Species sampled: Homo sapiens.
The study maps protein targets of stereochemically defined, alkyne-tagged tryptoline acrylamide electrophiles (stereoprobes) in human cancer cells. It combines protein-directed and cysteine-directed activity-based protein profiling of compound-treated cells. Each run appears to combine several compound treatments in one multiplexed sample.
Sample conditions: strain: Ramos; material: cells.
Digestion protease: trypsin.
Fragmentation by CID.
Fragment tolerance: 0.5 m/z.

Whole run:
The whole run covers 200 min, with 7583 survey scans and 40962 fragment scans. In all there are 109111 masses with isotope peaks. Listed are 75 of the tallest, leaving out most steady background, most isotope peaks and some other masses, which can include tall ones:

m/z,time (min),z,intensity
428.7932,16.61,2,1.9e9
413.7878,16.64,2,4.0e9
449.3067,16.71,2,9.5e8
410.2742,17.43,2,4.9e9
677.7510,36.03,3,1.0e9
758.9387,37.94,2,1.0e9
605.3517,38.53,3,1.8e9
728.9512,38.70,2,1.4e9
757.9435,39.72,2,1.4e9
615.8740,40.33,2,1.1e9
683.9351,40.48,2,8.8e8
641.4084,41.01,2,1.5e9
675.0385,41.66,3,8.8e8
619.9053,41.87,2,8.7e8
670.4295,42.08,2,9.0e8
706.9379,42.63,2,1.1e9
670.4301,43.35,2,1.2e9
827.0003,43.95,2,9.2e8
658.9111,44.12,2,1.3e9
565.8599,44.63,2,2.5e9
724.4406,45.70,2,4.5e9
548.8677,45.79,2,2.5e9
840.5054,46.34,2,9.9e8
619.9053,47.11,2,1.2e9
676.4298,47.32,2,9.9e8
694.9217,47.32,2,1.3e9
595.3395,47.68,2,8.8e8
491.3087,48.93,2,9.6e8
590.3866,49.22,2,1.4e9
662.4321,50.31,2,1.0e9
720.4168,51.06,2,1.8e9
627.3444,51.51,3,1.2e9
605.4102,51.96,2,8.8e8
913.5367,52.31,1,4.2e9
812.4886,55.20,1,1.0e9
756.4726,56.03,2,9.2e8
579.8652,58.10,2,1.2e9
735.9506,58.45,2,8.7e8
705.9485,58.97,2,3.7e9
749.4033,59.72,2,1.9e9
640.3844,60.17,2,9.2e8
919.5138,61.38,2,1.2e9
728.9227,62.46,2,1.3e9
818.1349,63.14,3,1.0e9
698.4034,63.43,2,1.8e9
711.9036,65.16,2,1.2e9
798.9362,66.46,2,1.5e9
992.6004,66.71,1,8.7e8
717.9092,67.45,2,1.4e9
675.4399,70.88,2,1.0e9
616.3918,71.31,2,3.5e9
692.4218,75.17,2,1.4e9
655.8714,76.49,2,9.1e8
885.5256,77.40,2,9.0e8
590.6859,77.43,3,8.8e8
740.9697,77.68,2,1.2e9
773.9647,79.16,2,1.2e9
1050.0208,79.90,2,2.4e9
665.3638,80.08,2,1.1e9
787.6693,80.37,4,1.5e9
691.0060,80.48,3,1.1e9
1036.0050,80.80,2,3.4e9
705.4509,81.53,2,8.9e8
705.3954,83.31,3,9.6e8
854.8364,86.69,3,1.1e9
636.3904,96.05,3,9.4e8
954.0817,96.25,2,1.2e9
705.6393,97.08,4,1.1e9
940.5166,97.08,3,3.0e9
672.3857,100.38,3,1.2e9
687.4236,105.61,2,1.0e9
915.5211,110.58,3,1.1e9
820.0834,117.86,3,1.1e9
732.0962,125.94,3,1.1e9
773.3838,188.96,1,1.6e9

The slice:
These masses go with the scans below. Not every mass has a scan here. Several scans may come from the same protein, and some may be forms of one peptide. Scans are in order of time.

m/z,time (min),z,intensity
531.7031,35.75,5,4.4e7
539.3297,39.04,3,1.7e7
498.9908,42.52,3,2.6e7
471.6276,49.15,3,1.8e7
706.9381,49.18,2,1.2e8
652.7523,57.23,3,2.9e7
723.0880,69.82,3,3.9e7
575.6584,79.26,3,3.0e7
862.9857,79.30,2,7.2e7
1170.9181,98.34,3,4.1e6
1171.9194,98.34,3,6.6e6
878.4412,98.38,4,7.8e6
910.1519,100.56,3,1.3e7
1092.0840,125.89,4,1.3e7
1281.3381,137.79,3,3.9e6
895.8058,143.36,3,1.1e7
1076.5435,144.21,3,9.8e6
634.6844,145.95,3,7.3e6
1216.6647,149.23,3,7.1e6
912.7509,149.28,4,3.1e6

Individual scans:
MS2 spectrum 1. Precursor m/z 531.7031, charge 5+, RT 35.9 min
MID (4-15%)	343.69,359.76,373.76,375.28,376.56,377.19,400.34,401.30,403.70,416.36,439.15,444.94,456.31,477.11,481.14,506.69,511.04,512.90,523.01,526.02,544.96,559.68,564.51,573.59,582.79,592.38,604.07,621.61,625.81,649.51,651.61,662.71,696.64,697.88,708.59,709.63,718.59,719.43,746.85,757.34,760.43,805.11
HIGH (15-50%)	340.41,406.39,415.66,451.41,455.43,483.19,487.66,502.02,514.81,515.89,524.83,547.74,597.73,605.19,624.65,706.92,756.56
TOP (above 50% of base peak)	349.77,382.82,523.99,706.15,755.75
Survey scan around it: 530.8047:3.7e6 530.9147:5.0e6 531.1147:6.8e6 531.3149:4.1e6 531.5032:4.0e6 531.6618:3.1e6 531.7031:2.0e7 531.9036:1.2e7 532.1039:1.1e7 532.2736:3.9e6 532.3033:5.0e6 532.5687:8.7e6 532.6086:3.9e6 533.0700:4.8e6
First choice: [+304.2071]-GK[+304.2071]DHVVSDFSEHGSLK[+304.2071] [98%]
Peak assignments: 451.41 [y1] | 564.51 [y2] | 708.59 [y4] | 605.19 [y8++] | 706.15 [y10++] | 755.75 [y11++] | 805.11 [y12++] | 455.43 [b3++] | 523.99 [b4++] | 573.59 [b5++] | 709.63 [y4 isotope]

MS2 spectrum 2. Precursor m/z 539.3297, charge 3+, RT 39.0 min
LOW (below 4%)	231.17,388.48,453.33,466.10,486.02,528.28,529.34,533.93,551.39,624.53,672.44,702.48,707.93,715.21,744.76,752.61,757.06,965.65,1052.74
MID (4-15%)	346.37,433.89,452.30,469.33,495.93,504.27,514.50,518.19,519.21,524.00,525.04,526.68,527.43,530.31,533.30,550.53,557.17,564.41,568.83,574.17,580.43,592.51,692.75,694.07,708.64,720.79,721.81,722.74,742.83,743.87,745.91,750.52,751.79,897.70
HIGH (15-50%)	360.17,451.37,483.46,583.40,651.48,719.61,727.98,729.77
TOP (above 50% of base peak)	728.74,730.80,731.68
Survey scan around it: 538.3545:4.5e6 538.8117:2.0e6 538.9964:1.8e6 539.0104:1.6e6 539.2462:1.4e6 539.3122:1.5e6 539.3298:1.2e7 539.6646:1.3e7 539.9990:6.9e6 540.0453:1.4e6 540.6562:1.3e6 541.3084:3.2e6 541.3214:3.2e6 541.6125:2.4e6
First choice: [+304.2071]-REEFVSIK[+304.2071] [99%]
Peak assignments: 451.37 [y1] | 564.41 [y2] | 651.48 [y3] | 750.52 [y4] | 897.70 [y5] | 719.61 [b3] | 360.17 [b3++] | 433.89 [b4++] | 965.65 [b5] | 483.46 [b5++] | 1052.74 [b6] | 526.68 [b6++] | 583.40 [b7++] | 518.19 [b6-H2O++ or b6-NH3++] | 452.30 [y1 isotope] | 720.79 [b3 isotope]

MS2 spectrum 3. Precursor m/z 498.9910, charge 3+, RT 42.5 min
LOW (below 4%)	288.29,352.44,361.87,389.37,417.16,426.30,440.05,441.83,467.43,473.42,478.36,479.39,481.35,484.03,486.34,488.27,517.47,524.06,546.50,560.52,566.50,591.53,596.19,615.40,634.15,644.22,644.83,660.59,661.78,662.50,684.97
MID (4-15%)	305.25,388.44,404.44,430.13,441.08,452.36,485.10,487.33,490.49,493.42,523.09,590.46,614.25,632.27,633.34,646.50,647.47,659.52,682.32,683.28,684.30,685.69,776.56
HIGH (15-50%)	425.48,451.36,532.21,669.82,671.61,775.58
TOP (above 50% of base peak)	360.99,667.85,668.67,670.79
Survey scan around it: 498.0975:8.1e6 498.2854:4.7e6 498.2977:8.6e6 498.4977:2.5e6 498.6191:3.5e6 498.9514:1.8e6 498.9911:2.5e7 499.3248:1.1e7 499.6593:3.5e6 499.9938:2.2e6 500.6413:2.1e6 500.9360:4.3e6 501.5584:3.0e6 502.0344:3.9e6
First choice: [+304.2071]-VIEELRK[+304.2071] [85%]; or [+304.2071]-VLEELRK[+304.2071] [5%]
Peak assignments (top candidate): 451.36 [y1] | 360.99 [y3++] | 425.48 [y4++] | 404.44 [b1] | 517.47 [b2] | 646.50 [b3] | 775.58 [b4] | 388.44 [b4++] | 523.09 [b6++] | 452.36 [y1 isotope] | 647.47 [b3 isotope] | 776.56 [b4 isotope]

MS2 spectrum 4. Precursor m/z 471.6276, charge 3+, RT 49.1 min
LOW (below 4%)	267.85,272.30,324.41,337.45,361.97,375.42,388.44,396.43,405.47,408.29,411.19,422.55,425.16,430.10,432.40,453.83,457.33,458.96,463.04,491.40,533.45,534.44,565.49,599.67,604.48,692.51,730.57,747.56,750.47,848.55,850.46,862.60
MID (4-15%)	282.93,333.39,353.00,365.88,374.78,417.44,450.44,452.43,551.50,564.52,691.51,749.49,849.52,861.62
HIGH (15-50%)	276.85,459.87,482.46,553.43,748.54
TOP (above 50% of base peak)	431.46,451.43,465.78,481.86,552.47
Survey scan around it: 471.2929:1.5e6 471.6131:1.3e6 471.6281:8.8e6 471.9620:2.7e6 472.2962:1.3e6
First choice: [+304.2071]-ADLSGITK[+304.2071] [99%]
Peak assignments: 451.43 [y1] | 552.47 [y2] | 276.85 [y2++] | 333.39 [y3++] | 361.97 [y4++] | 491.40 [b2] | 604.48 [b3] | 691.51 [b4] | 748.54 [b5] | 374.78 [b5++] | 861.62 [b6] | 431.46 [b6++] | 481.86 [b7++] | 353.00 [y4-H2O++] | 365.88 [b5-H2O++] | 465.78 [prec-H2O+++] | 452.43 [y1 isotope] | 553.43 [y2 isotope] | 692.51 [b4 isotope] | 749.49 [b5 isotope] | 862.60 [b6 isotope]

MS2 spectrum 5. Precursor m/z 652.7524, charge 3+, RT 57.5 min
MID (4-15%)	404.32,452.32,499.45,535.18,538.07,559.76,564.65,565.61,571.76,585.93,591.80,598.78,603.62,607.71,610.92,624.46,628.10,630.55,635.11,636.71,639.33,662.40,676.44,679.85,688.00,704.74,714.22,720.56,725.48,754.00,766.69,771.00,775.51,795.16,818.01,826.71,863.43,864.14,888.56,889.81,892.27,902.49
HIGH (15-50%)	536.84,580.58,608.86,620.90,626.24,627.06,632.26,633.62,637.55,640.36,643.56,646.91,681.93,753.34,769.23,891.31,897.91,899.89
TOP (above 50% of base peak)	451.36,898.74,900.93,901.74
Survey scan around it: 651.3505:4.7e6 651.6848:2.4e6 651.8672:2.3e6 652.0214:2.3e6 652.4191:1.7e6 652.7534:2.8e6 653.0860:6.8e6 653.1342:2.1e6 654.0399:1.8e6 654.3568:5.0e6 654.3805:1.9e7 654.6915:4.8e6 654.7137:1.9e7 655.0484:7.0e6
First choice: [+304.2071]-DEILLANK[+304.2071]K[+304.2071] [90%]
Peak assignments: 451.36 [y1] | 704.74 [y7++] | 769.23 [y8++] | 662.40 [b3] | 775.51 [b4] | 888.56 [b5] | 452.32 [y1 isotope]

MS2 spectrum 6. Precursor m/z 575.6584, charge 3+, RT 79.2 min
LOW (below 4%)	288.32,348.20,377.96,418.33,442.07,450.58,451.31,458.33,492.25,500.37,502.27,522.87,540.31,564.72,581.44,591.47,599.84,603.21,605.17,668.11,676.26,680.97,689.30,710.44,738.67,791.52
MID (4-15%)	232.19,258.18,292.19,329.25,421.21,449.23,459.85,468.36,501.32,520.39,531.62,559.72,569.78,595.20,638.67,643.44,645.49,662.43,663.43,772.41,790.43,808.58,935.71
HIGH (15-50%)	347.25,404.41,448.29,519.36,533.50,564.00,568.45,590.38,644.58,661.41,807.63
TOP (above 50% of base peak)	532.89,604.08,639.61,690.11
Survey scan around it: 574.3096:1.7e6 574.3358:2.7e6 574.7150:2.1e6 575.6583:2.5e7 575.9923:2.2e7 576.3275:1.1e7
First choice: [+304.2071]-LILYQEAAATN[+0.9840]GR [95%]
Peak assignments: 232.19 [y2] | 347.25 [y3] | 448.29 [y4] | 519.36 [y5] | 590.38 [y6] | 661.41 [y7] | 790.43 [y8] | 459.85 [y9++] | 418.33 [b1] | 644.58 [b3] | 807.63 [b4] | 404.41 [b4++] | 935.71 [b5] | 468.36 [b5++] | 532.89 [b6++] | 568.45 [b7++] | 604.08 [b8++] | 639.61 [b9++] | 690.11 [b10++] | 329.25 [y3-H2O] | 501.32 [y5-H2O] | 643.44 [y7-H2O] | 569.78 [prec-H2O+++] | 449.23 [y4 isotope] | 520.39 [y5 isotope] | 591.47 [y6 isotope] | 645.49 [b3 isotope] | 662.43 [y7 isotope] | 791.52 [y8 isotope] | 808.58 [b4 isotope]

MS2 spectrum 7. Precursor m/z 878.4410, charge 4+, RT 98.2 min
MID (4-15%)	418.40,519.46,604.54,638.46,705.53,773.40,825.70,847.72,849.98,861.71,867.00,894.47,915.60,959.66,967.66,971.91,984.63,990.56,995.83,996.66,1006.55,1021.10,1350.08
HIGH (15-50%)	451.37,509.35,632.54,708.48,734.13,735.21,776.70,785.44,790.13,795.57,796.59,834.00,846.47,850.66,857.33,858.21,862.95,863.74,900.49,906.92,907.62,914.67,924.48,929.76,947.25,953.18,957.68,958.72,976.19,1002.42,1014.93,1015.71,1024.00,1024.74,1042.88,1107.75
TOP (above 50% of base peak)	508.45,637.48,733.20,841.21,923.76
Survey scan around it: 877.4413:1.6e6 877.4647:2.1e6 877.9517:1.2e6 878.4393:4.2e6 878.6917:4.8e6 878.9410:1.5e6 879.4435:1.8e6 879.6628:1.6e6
First choice: [+304.2071]-LWTSASDQQM[+15.9949]TEFSNPSPSTSISAEGK[+304.2071] [99%]
Peak assignments: 451.37 [y1] | 508.45 [y2] | 637.48 [y3] | 708.48 [y4] | 795.57 [y5] | 733.20 [y12++] | 790.13 [y13++] | 906.92 [y15++] | 971.91 [y16++] | 418.40 [b1] | 604.54 [b2] | 705.53 [b3] | 923.76 [b13++] | 1024.00 [b15++] | 914.67 [b13-H2O++] | 509.35 [y2 isotope] | 638.46 [y3 isotope] | 796.59 [y5 isotope]

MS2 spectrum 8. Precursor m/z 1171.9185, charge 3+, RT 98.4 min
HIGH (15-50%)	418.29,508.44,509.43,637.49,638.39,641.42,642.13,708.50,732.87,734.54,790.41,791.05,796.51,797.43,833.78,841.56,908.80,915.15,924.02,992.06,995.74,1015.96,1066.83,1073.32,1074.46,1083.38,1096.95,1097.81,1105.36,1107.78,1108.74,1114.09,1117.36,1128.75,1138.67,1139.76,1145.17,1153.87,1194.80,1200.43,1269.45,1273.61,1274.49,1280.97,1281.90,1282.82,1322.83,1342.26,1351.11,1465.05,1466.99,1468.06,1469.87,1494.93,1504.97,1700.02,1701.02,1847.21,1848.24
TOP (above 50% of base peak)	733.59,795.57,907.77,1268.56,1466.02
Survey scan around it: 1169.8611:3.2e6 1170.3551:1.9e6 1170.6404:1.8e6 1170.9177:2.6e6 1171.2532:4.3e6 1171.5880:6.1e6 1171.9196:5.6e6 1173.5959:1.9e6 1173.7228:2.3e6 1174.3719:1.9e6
First choice: [+304.2071]-LWTSASDQ[+0.9840]QM[+15.9949]TEFSNPSPSTSISAEGK[+304.2071] at M+2 [40%]; or [+304.2071]-LWTSASDQQM[+15.9949]TEFSN[+0.9840]PSPSTSISAEGK[+304.2071] at M+2 [20%]; or [+304.2071]-LWTSASDQQM[+15.9949]TEFSNPSPSTSISAEGK[+304.2071] at M+3 [15%]; or [+304.2071]-LWTSASDQQ[+0.9840]M[+15.9949]TEFSNPSPSTSISAEGK[+304.2071] at M+2 [15%]
Peak assignments (top candidate): 508.44 [y2] | 637.49 [y3] | 708.50 [y4] | 795.57 [y5] | 995.74 [y7] | 1096.95 [y8] | 1280.97 [y10] | 1465.05 [y12] | 790.41 [y13++] | 833.78 [y14++] | 418.29 [b1] | 1194.80 [b8] | 1322.83 [b9] | 1469.87 [b10] | 1700.02 [b12] | 1847.21 [b13] | 924.02 [b13++] | 1073.32 [b16++] | 915.15 [b13-H2O++] | 1015.96 [b15-H2O++] | 1107.78 [b17-H2O++] | 638.39 [y3 isotope] | 1097.81 [y8 isotope] | 1701.02 [b12 isotope] | 1848.24 [b13 isotope]

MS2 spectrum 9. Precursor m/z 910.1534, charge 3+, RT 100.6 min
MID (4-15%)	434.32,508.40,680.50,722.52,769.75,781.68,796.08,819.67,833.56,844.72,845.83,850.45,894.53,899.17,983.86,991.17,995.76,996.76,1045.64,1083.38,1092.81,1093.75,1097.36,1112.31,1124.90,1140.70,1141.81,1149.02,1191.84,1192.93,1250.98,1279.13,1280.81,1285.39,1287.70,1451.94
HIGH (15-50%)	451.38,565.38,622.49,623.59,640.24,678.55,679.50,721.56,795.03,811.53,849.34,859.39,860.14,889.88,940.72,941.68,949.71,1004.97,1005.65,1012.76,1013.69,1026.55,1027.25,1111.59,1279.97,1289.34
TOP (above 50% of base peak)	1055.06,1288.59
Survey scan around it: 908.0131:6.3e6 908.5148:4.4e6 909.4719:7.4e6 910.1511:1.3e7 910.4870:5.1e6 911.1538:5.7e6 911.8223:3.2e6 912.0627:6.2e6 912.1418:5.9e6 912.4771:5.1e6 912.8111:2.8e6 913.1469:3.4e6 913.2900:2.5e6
First choice: [+304.2071]-EMIPFAVVGSDHEYQVNGK[+304.2071] [99%]
Peak assignments: 451.38 [y1] | 508.40 [y2] | 622.49 [y3] | 721.56 [y4] | 1012.76 [y6] | 1141.81 [y7] | 769.75 [y11++] | 434.32 [b1] | 565.38 [b2] | 678.55 [b3] | 1092.81 [b7] | 1191.84 [b8] | 859.39 [b13++] | 940.72 [b14++] | 1004.97 [b15++] | 995.76 [b15-H2O++ or y6-NH3] | 679.50 [b3 isotope] | 722.52 [y4 isotope] | 1013.69 [y6 isotope]

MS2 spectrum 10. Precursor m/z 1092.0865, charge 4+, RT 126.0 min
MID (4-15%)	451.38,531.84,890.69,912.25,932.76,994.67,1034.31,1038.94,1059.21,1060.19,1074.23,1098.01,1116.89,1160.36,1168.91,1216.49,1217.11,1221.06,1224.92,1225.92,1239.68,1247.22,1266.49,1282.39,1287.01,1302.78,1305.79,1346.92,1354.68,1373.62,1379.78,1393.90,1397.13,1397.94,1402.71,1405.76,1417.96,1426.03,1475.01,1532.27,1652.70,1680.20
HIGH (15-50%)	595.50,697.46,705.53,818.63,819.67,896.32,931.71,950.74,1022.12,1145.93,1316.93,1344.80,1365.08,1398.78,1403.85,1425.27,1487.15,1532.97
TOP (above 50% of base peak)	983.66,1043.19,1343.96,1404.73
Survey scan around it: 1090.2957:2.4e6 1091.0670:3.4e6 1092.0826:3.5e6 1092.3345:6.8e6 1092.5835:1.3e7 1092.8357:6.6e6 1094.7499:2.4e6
First choice: [+304.2071]-ITADLLSNGIDVYPQK[+304.2071]EFDEDSEDRLVNEK[+304.2071] [99%]
Peak assignments: 451.38 [y1] | 1393.90 [y9] | 697.46 [y9++] | 819.67 [y11++] | 1343.96 [y17++] | 896.32 [y17+++] | 1425.27 [y18++] | 1475.01 [y19++] | 983.66 [y19+++] | 1532.27 [y20++] | 1022.12 [y20+++] | 1116.89 [y23+++] | 1145.93 [y24+++] | 1316.93 [y29+++] | 705.53 [b4] | 818.63 [b5] | 931.71 [b6] | 1302.78 [b10] | 1417.96 [b11] | 1680.20 [b13] | 1365.08 [b19++] | 1487.15 [b21++] | 1652.70 [b24++] | 1160.36 [b16-H2O++] | 950.74 [y18+++ or y13++] | 1224.92 [b17-H2O++ or b27+++] | 932.76 [b6 isotope]

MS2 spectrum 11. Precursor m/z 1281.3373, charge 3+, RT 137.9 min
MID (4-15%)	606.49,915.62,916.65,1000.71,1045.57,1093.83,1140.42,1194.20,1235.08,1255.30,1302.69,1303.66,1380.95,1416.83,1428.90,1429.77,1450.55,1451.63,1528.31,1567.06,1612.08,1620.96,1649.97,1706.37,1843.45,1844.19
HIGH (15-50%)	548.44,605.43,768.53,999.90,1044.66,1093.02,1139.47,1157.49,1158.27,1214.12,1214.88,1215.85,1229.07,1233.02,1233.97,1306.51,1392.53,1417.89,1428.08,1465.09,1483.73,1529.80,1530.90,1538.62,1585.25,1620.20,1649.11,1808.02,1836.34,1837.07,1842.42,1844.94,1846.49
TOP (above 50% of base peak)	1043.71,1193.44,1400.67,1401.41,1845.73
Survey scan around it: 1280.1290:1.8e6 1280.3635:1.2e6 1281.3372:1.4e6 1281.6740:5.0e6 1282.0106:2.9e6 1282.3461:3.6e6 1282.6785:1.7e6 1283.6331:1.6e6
First choice: [+304.2071]-QLENSLNEFGEK[+304.2071]WELNSGDGAFYGPK[+304.2071] [99%]
Peak assignments: 548.44 [y2] | 605.43 [y3] | 768.53 [y4] | 915.62 [y5] | 1043.71 [y7] | 1215.85 [y9] | 1302.69 [y10] | 1416.83 [y11] | 1529.80 [y12] | 1844.94 [y14] | 1139.47 [y15++] | 1483.73 [y21++] | 1649.11 [y24++] | 999.90 [b12++] | 1093.02 [b13++] | 1157.49 [b14++] | 1214.12 [b15++] | 1400.67 [b19++] | 606.49 [y3 isotope] | 1044.66 [y7 isotope] | 1417.89 [y11 isotope]

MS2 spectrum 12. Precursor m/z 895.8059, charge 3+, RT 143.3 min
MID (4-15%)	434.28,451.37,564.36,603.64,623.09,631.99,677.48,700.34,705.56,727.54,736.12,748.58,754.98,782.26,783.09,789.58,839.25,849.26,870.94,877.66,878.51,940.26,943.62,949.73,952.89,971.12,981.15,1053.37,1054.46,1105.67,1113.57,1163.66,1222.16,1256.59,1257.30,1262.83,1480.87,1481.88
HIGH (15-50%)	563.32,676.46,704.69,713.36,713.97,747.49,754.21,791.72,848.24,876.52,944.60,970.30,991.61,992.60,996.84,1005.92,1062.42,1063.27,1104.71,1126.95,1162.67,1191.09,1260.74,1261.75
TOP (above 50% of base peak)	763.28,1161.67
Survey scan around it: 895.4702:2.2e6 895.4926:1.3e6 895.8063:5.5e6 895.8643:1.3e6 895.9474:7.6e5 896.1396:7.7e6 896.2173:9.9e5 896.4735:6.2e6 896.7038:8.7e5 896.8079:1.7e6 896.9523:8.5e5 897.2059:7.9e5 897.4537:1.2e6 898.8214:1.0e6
First choice: NEK[+304.2071]APVDFGYVGIDSILEQMR [99%]
Peak assignments: 434.28 [y3] | 563.32 [y4] | 789.58 [y6] | 876.52 [y7] | 991.61 [y8] | 1104.71 [y9] | 1161.67 [y10] | 1260.74 [y11] | 1480.87 [y13] | 970.30 [y17++] | 747.49 [b4] | 943.62 [b6] | 603.64 [b8++] | 631.99 [b9++] | 713.36 [b10++] | 763.28 [b11++] | 791.72 [b12++] | 848.24 [b13++] | 1062.42 [b17++] | 1126.95 [b18++] | 1191.09 [b19++] | 1256.59 [b20++] | 754.21 [b11-H2O++] | 839.25 [b13-H2O++] | 940.26 [b15-H2O++] | 1053.37 [b17-H2O++] | 676.46 [y5 or b3] | 1005.92 [y18++ or b16++] | 564.36 [y4 isotope] | 748.58 [b4 isotope] | 877.66 [y7 isotope] | 992.60 [y8 isotope] | 1105.67 [y9 isotope] | 1162.67 [y10 isotope] | 1261.75 [y11 isotope] | 1481.88 [y13 isotope]

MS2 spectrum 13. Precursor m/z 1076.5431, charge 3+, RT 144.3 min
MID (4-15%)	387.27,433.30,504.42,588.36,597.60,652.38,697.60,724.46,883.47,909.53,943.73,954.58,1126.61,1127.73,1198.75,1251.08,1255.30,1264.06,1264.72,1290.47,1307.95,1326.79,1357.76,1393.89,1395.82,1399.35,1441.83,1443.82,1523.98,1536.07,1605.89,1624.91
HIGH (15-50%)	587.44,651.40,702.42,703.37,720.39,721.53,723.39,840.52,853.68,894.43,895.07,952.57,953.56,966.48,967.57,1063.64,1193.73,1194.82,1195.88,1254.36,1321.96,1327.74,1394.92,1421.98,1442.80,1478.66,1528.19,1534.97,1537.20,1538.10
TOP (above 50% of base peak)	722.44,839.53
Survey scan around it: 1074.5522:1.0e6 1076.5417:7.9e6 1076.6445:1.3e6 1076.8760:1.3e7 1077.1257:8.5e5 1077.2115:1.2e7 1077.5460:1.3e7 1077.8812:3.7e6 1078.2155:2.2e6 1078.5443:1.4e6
First choice: [+304.2071]-QAFAPFC[+57.0215]AEDYTESLLQLHDAEIVR [99%]
Peak assignments: 387.27 [y3] | 587.44 [y5] | 702.42 [y6] | 839.53 [y7] | 952.57 [y8] | 1193.73 [y10] | 597.60 [y10++] | 1393.89 [y12] | 697.60 [y12++] | 894.43 [y15++] | 433.30 [b1] | 504.42 [b2] | 651.40 [b3] | 722.44 [b4] | 966.48 [b6] | 1126.61 [b7] | 1326.79 [b9] | 1441.83 [b10] | 721.53 [b10++] | 853.68 [b12++] | 1264.06 [b19++] | 1063.64 [y9-NH3] | 1605.89 [y14-H2O] | 588.36 [y5 isotope] | 652.38 [b3 isotope] | 703.37 [y6 isotope] | 723.39 [b4 isotope] | 840.52 [y7 isotope] | 967.57 [b6 isotope] | 1194.82 [y10 isotope]

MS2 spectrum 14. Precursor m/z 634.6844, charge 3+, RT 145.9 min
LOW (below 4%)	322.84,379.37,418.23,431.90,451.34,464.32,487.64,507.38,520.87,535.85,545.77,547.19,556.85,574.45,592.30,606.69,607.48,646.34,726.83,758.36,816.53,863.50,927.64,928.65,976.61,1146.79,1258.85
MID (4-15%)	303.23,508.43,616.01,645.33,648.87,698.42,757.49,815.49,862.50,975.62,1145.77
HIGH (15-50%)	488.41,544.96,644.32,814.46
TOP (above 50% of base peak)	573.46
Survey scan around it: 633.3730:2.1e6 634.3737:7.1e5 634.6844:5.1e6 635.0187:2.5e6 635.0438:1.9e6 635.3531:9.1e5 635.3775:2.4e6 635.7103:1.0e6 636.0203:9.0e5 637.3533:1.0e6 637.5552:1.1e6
First choice: [+304.2071]-EIWELIGIPEDQR [99%]
Peak assignments: 303.23 [y2] | 418.23 [y3] | 547.19 [y4] | 644.32 [y5] | 322.84 [y5++] | 757.49 [y6] | 379.37 [y6++] | 814.46 [y7] | 862.50 [b4] | 975.62 [b5] | 488.41 [b5++] | 544.96 [b6++] | 1145.77 [b7] | 573.46 [b7++] | 1258.85 [b8] | 535.85 [b6-H2O++] | 645.33 [y5 isotope] | 758.36 [y6 isotope] | 815.49 [y7 isotope] | 863.50 [b4 isotope] | 976.61 [b5 isotope] | 1146.79 [b7 isotope]

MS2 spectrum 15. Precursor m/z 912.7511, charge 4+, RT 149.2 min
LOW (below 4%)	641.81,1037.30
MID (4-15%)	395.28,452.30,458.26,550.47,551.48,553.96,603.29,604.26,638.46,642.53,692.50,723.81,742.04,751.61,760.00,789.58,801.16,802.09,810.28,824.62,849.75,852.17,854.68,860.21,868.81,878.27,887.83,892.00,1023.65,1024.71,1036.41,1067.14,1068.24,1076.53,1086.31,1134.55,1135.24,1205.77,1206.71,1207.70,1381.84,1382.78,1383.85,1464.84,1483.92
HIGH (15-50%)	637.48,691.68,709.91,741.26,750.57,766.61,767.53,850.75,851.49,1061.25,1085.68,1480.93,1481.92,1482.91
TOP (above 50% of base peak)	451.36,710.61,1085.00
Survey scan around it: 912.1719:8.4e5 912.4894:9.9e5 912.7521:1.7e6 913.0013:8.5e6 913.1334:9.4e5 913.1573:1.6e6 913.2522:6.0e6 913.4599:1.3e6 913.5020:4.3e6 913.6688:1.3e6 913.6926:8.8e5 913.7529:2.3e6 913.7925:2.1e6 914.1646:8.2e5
First choice: MNIVPIVNTNDAVVPPAEPNSDLQGVNVISVK[+304.2071] [90%]
Peak assignments: 451.36 [y1] | 550.47 [y2] | 637.48 [y3] | 750.57 [y4] | 849.75 [y5] | 887.83 [y14++] | 1036.41 [y17++] | 1085.00 [y18++] | 1134.55 [y19++] | 458.26 [b4] | 1381.84 [b13] | 1480.93 [b14] | 1481.92 [y26-H2O++] | 452.30 [y1 isotope] | 551.48 [y2 isotope] | 638.46 [y3 isotope] | 751.61 [y4 isotope]

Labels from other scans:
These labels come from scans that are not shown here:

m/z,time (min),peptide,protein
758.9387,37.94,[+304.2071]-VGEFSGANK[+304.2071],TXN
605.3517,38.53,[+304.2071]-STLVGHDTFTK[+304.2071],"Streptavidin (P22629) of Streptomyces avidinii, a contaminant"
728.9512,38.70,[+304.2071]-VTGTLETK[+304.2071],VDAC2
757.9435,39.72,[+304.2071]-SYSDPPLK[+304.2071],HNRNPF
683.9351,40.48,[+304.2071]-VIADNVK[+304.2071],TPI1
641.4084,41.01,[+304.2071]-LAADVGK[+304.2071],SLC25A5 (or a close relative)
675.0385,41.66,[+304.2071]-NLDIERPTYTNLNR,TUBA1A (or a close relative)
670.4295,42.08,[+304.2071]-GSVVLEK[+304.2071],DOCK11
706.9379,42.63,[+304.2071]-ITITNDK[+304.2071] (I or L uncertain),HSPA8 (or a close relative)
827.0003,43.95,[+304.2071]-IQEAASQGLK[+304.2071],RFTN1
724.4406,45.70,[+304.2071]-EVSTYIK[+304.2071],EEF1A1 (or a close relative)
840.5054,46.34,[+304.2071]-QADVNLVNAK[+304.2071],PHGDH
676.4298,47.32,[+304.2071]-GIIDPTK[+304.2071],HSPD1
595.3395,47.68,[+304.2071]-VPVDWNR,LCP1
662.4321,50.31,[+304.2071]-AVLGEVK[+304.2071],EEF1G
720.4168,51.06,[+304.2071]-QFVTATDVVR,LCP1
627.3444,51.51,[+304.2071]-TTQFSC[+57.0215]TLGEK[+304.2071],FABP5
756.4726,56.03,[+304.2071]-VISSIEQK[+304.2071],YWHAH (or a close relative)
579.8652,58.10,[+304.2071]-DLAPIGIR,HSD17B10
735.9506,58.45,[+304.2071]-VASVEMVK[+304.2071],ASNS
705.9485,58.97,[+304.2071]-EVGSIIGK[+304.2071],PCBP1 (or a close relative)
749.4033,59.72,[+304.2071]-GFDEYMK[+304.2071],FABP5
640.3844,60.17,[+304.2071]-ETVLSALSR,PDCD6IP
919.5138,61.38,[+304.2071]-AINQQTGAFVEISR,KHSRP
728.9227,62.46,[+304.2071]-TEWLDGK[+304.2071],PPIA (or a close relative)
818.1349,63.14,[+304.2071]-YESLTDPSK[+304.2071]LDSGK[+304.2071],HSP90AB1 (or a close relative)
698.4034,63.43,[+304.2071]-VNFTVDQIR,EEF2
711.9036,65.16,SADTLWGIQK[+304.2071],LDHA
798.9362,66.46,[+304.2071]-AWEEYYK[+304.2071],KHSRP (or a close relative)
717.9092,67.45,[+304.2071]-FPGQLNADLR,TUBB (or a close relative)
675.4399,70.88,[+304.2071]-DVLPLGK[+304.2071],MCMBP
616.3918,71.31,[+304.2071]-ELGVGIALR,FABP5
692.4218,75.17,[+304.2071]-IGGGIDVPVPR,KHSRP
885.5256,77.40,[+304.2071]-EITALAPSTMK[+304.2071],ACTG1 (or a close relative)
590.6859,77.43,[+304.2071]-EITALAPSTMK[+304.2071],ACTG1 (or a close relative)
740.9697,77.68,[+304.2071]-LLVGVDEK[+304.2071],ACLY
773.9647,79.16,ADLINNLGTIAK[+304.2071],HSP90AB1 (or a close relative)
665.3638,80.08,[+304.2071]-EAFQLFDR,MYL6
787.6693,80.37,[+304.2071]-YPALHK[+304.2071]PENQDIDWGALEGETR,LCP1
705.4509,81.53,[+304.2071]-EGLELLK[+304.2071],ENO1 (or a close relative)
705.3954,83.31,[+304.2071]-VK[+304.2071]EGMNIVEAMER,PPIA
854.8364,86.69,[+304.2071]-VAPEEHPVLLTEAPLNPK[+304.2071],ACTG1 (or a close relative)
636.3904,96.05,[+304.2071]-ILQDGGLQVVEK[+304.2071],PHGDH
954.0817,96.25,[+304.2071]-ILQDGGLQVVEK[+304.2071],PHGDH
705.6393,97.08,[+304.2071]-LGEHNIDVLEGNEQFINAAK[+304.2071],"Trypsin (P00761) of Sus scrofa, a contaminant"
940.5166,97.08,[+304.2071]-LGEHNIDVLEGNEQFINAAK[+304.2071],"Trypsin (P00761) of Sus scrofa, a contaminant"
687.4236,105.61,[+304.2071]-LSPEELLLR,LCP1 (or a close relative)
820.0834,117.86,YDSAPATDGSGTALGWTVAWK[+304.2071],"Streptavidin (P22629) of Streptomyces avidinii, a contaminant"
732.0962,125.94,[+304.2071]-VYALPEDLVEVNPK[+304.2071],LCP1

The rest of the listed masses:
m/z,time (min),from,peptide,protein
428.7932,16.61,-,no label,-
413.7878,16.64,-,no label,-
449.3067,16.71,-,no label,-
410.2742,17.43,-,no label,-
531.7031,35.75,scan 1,[+304.2071]-GK[+304.2071]DHVVSDFSEHGSLK[+304.2071],ALDH18A1
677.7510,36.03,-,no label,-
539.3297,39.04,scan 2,[+304.2071]-REEFVSIK[+304.2071],PRC1
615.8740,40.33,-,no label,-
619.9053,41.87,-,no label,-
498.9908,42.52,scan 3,[+304.2071]-VIEELRK[+304.2071],ERCC2 (or a close relative)
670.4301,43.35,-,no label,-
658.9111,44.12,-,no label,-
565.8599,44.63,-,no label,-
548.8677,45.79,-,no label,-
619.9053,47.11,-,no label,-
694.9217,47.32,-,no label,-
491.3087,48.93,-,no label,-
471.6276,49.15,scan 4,[+304.2071]-ADLSGITK[+304.2071],"SERPINA1 of Bos taurus, a contaminant"
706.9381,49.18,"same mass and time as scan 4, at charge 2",[+304.2071]-ADLSGITK[+304.2071],"SERPINA1 of Bos taurus, a contaminant"
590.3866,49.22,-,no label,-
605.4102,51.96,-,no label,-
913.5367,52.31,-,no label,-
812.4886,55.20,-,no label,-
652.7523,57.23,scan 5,[+304.2071]-DEILLANK[+304.2071]K[+304.2071],ALDH18A1
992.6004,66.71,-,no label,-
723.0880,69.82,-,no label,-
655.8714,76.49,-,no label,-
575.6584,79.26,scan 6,[+304.2071]-LILYQEAAATN[+0.9840]GR,NDC1
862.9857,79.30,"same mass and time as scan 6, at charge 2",[+304.2071]-LILYQEAAATN[+0.9840]GR,NDC1
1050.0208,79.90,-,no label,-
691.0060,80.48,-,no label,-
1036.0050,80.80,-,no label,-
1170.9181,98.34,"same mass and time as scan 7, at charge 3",[+304.2071]-LWTSASDQQM[+15.9949]TEFSNPSPSTSISAEGK[+304.2071],NDC1
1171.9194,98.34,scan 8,[+304.2071]-LWTSASDQ[+0.9840]QM[+15.9949]TEFSNPSPSTSISAEGK[+304.2071] at M+2 (uncertain),NDC1
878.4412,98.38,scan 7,[+304.2071]-LWTSASDQQM[+15.9949]TEFSNPSPSTSISAEGK[+304.2071],NDC1
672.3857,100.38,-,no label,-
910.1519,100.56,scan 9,[+304.2071]-EMIPFAVVGSDHEYQVNGK[+304.2071],SEPTIN9
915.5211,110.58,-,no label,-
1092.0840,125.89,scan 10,[+304.2071]-ITADLLSNGIDVYPQK[+304.2071]EFDEDSEDRLVNEK[+304.2071],SEPTIN9
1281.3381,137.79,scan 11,[+304.2071]-QLENSLNEFGEK[+304.2071]WELNSGDGAFYGPK[+304.2071],TARS1
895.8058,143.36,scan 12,NEK[+304.2071]APVDFGYVGIDSILEQMR,SEPTIN9
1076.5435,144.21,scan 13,[+304.2071]-QAFAPFC[+57.0215]AEDYTESLLQLHDAEIVR,PRC1
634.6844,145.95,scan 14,[+304.2071]-EIWELIGIPEDQR,PRC1
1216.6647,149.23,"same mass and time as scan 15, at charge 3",MNIVPIVNTNDAVVPPAEPNSDLQGVNVISVK[+304.2071],ALDH18A1
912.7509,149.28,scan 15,MNIVPIVNTNDAVVPPAEPNSDLQGVNVISVK[+304.2071],ALDH18A1
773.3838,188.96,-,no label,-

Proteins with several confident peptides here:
- Scans 1, 5 and 15: 3 peptides of Delta-1-pyrroline-5-carboxylate synthase (ALDH18A1, P54886). These scans cover residues 213-244, 401-409 and 766-781 of its 795 residues.
- Scans 2, 13 and 14: 3 peptides of Protein regulator of cytokinesis 1 (PRC1, O43663). These scans cover residues 24-36, 171-178 and 316-340 of its 620 residues.
- Scans 6, 7 and 8: 2 peptides of Nucleoporin NDC1 (NDC1, Q9BTX1). These scans cover residues 380-392 and 484-510 of its 674 residues.
- Scans 9, 10 and 12: 3 peptides of Septin-9 (SEPTIN9, Q9UHD8). These scans cover residues 269-289, 461-490 and 493-511 of its 586 residues.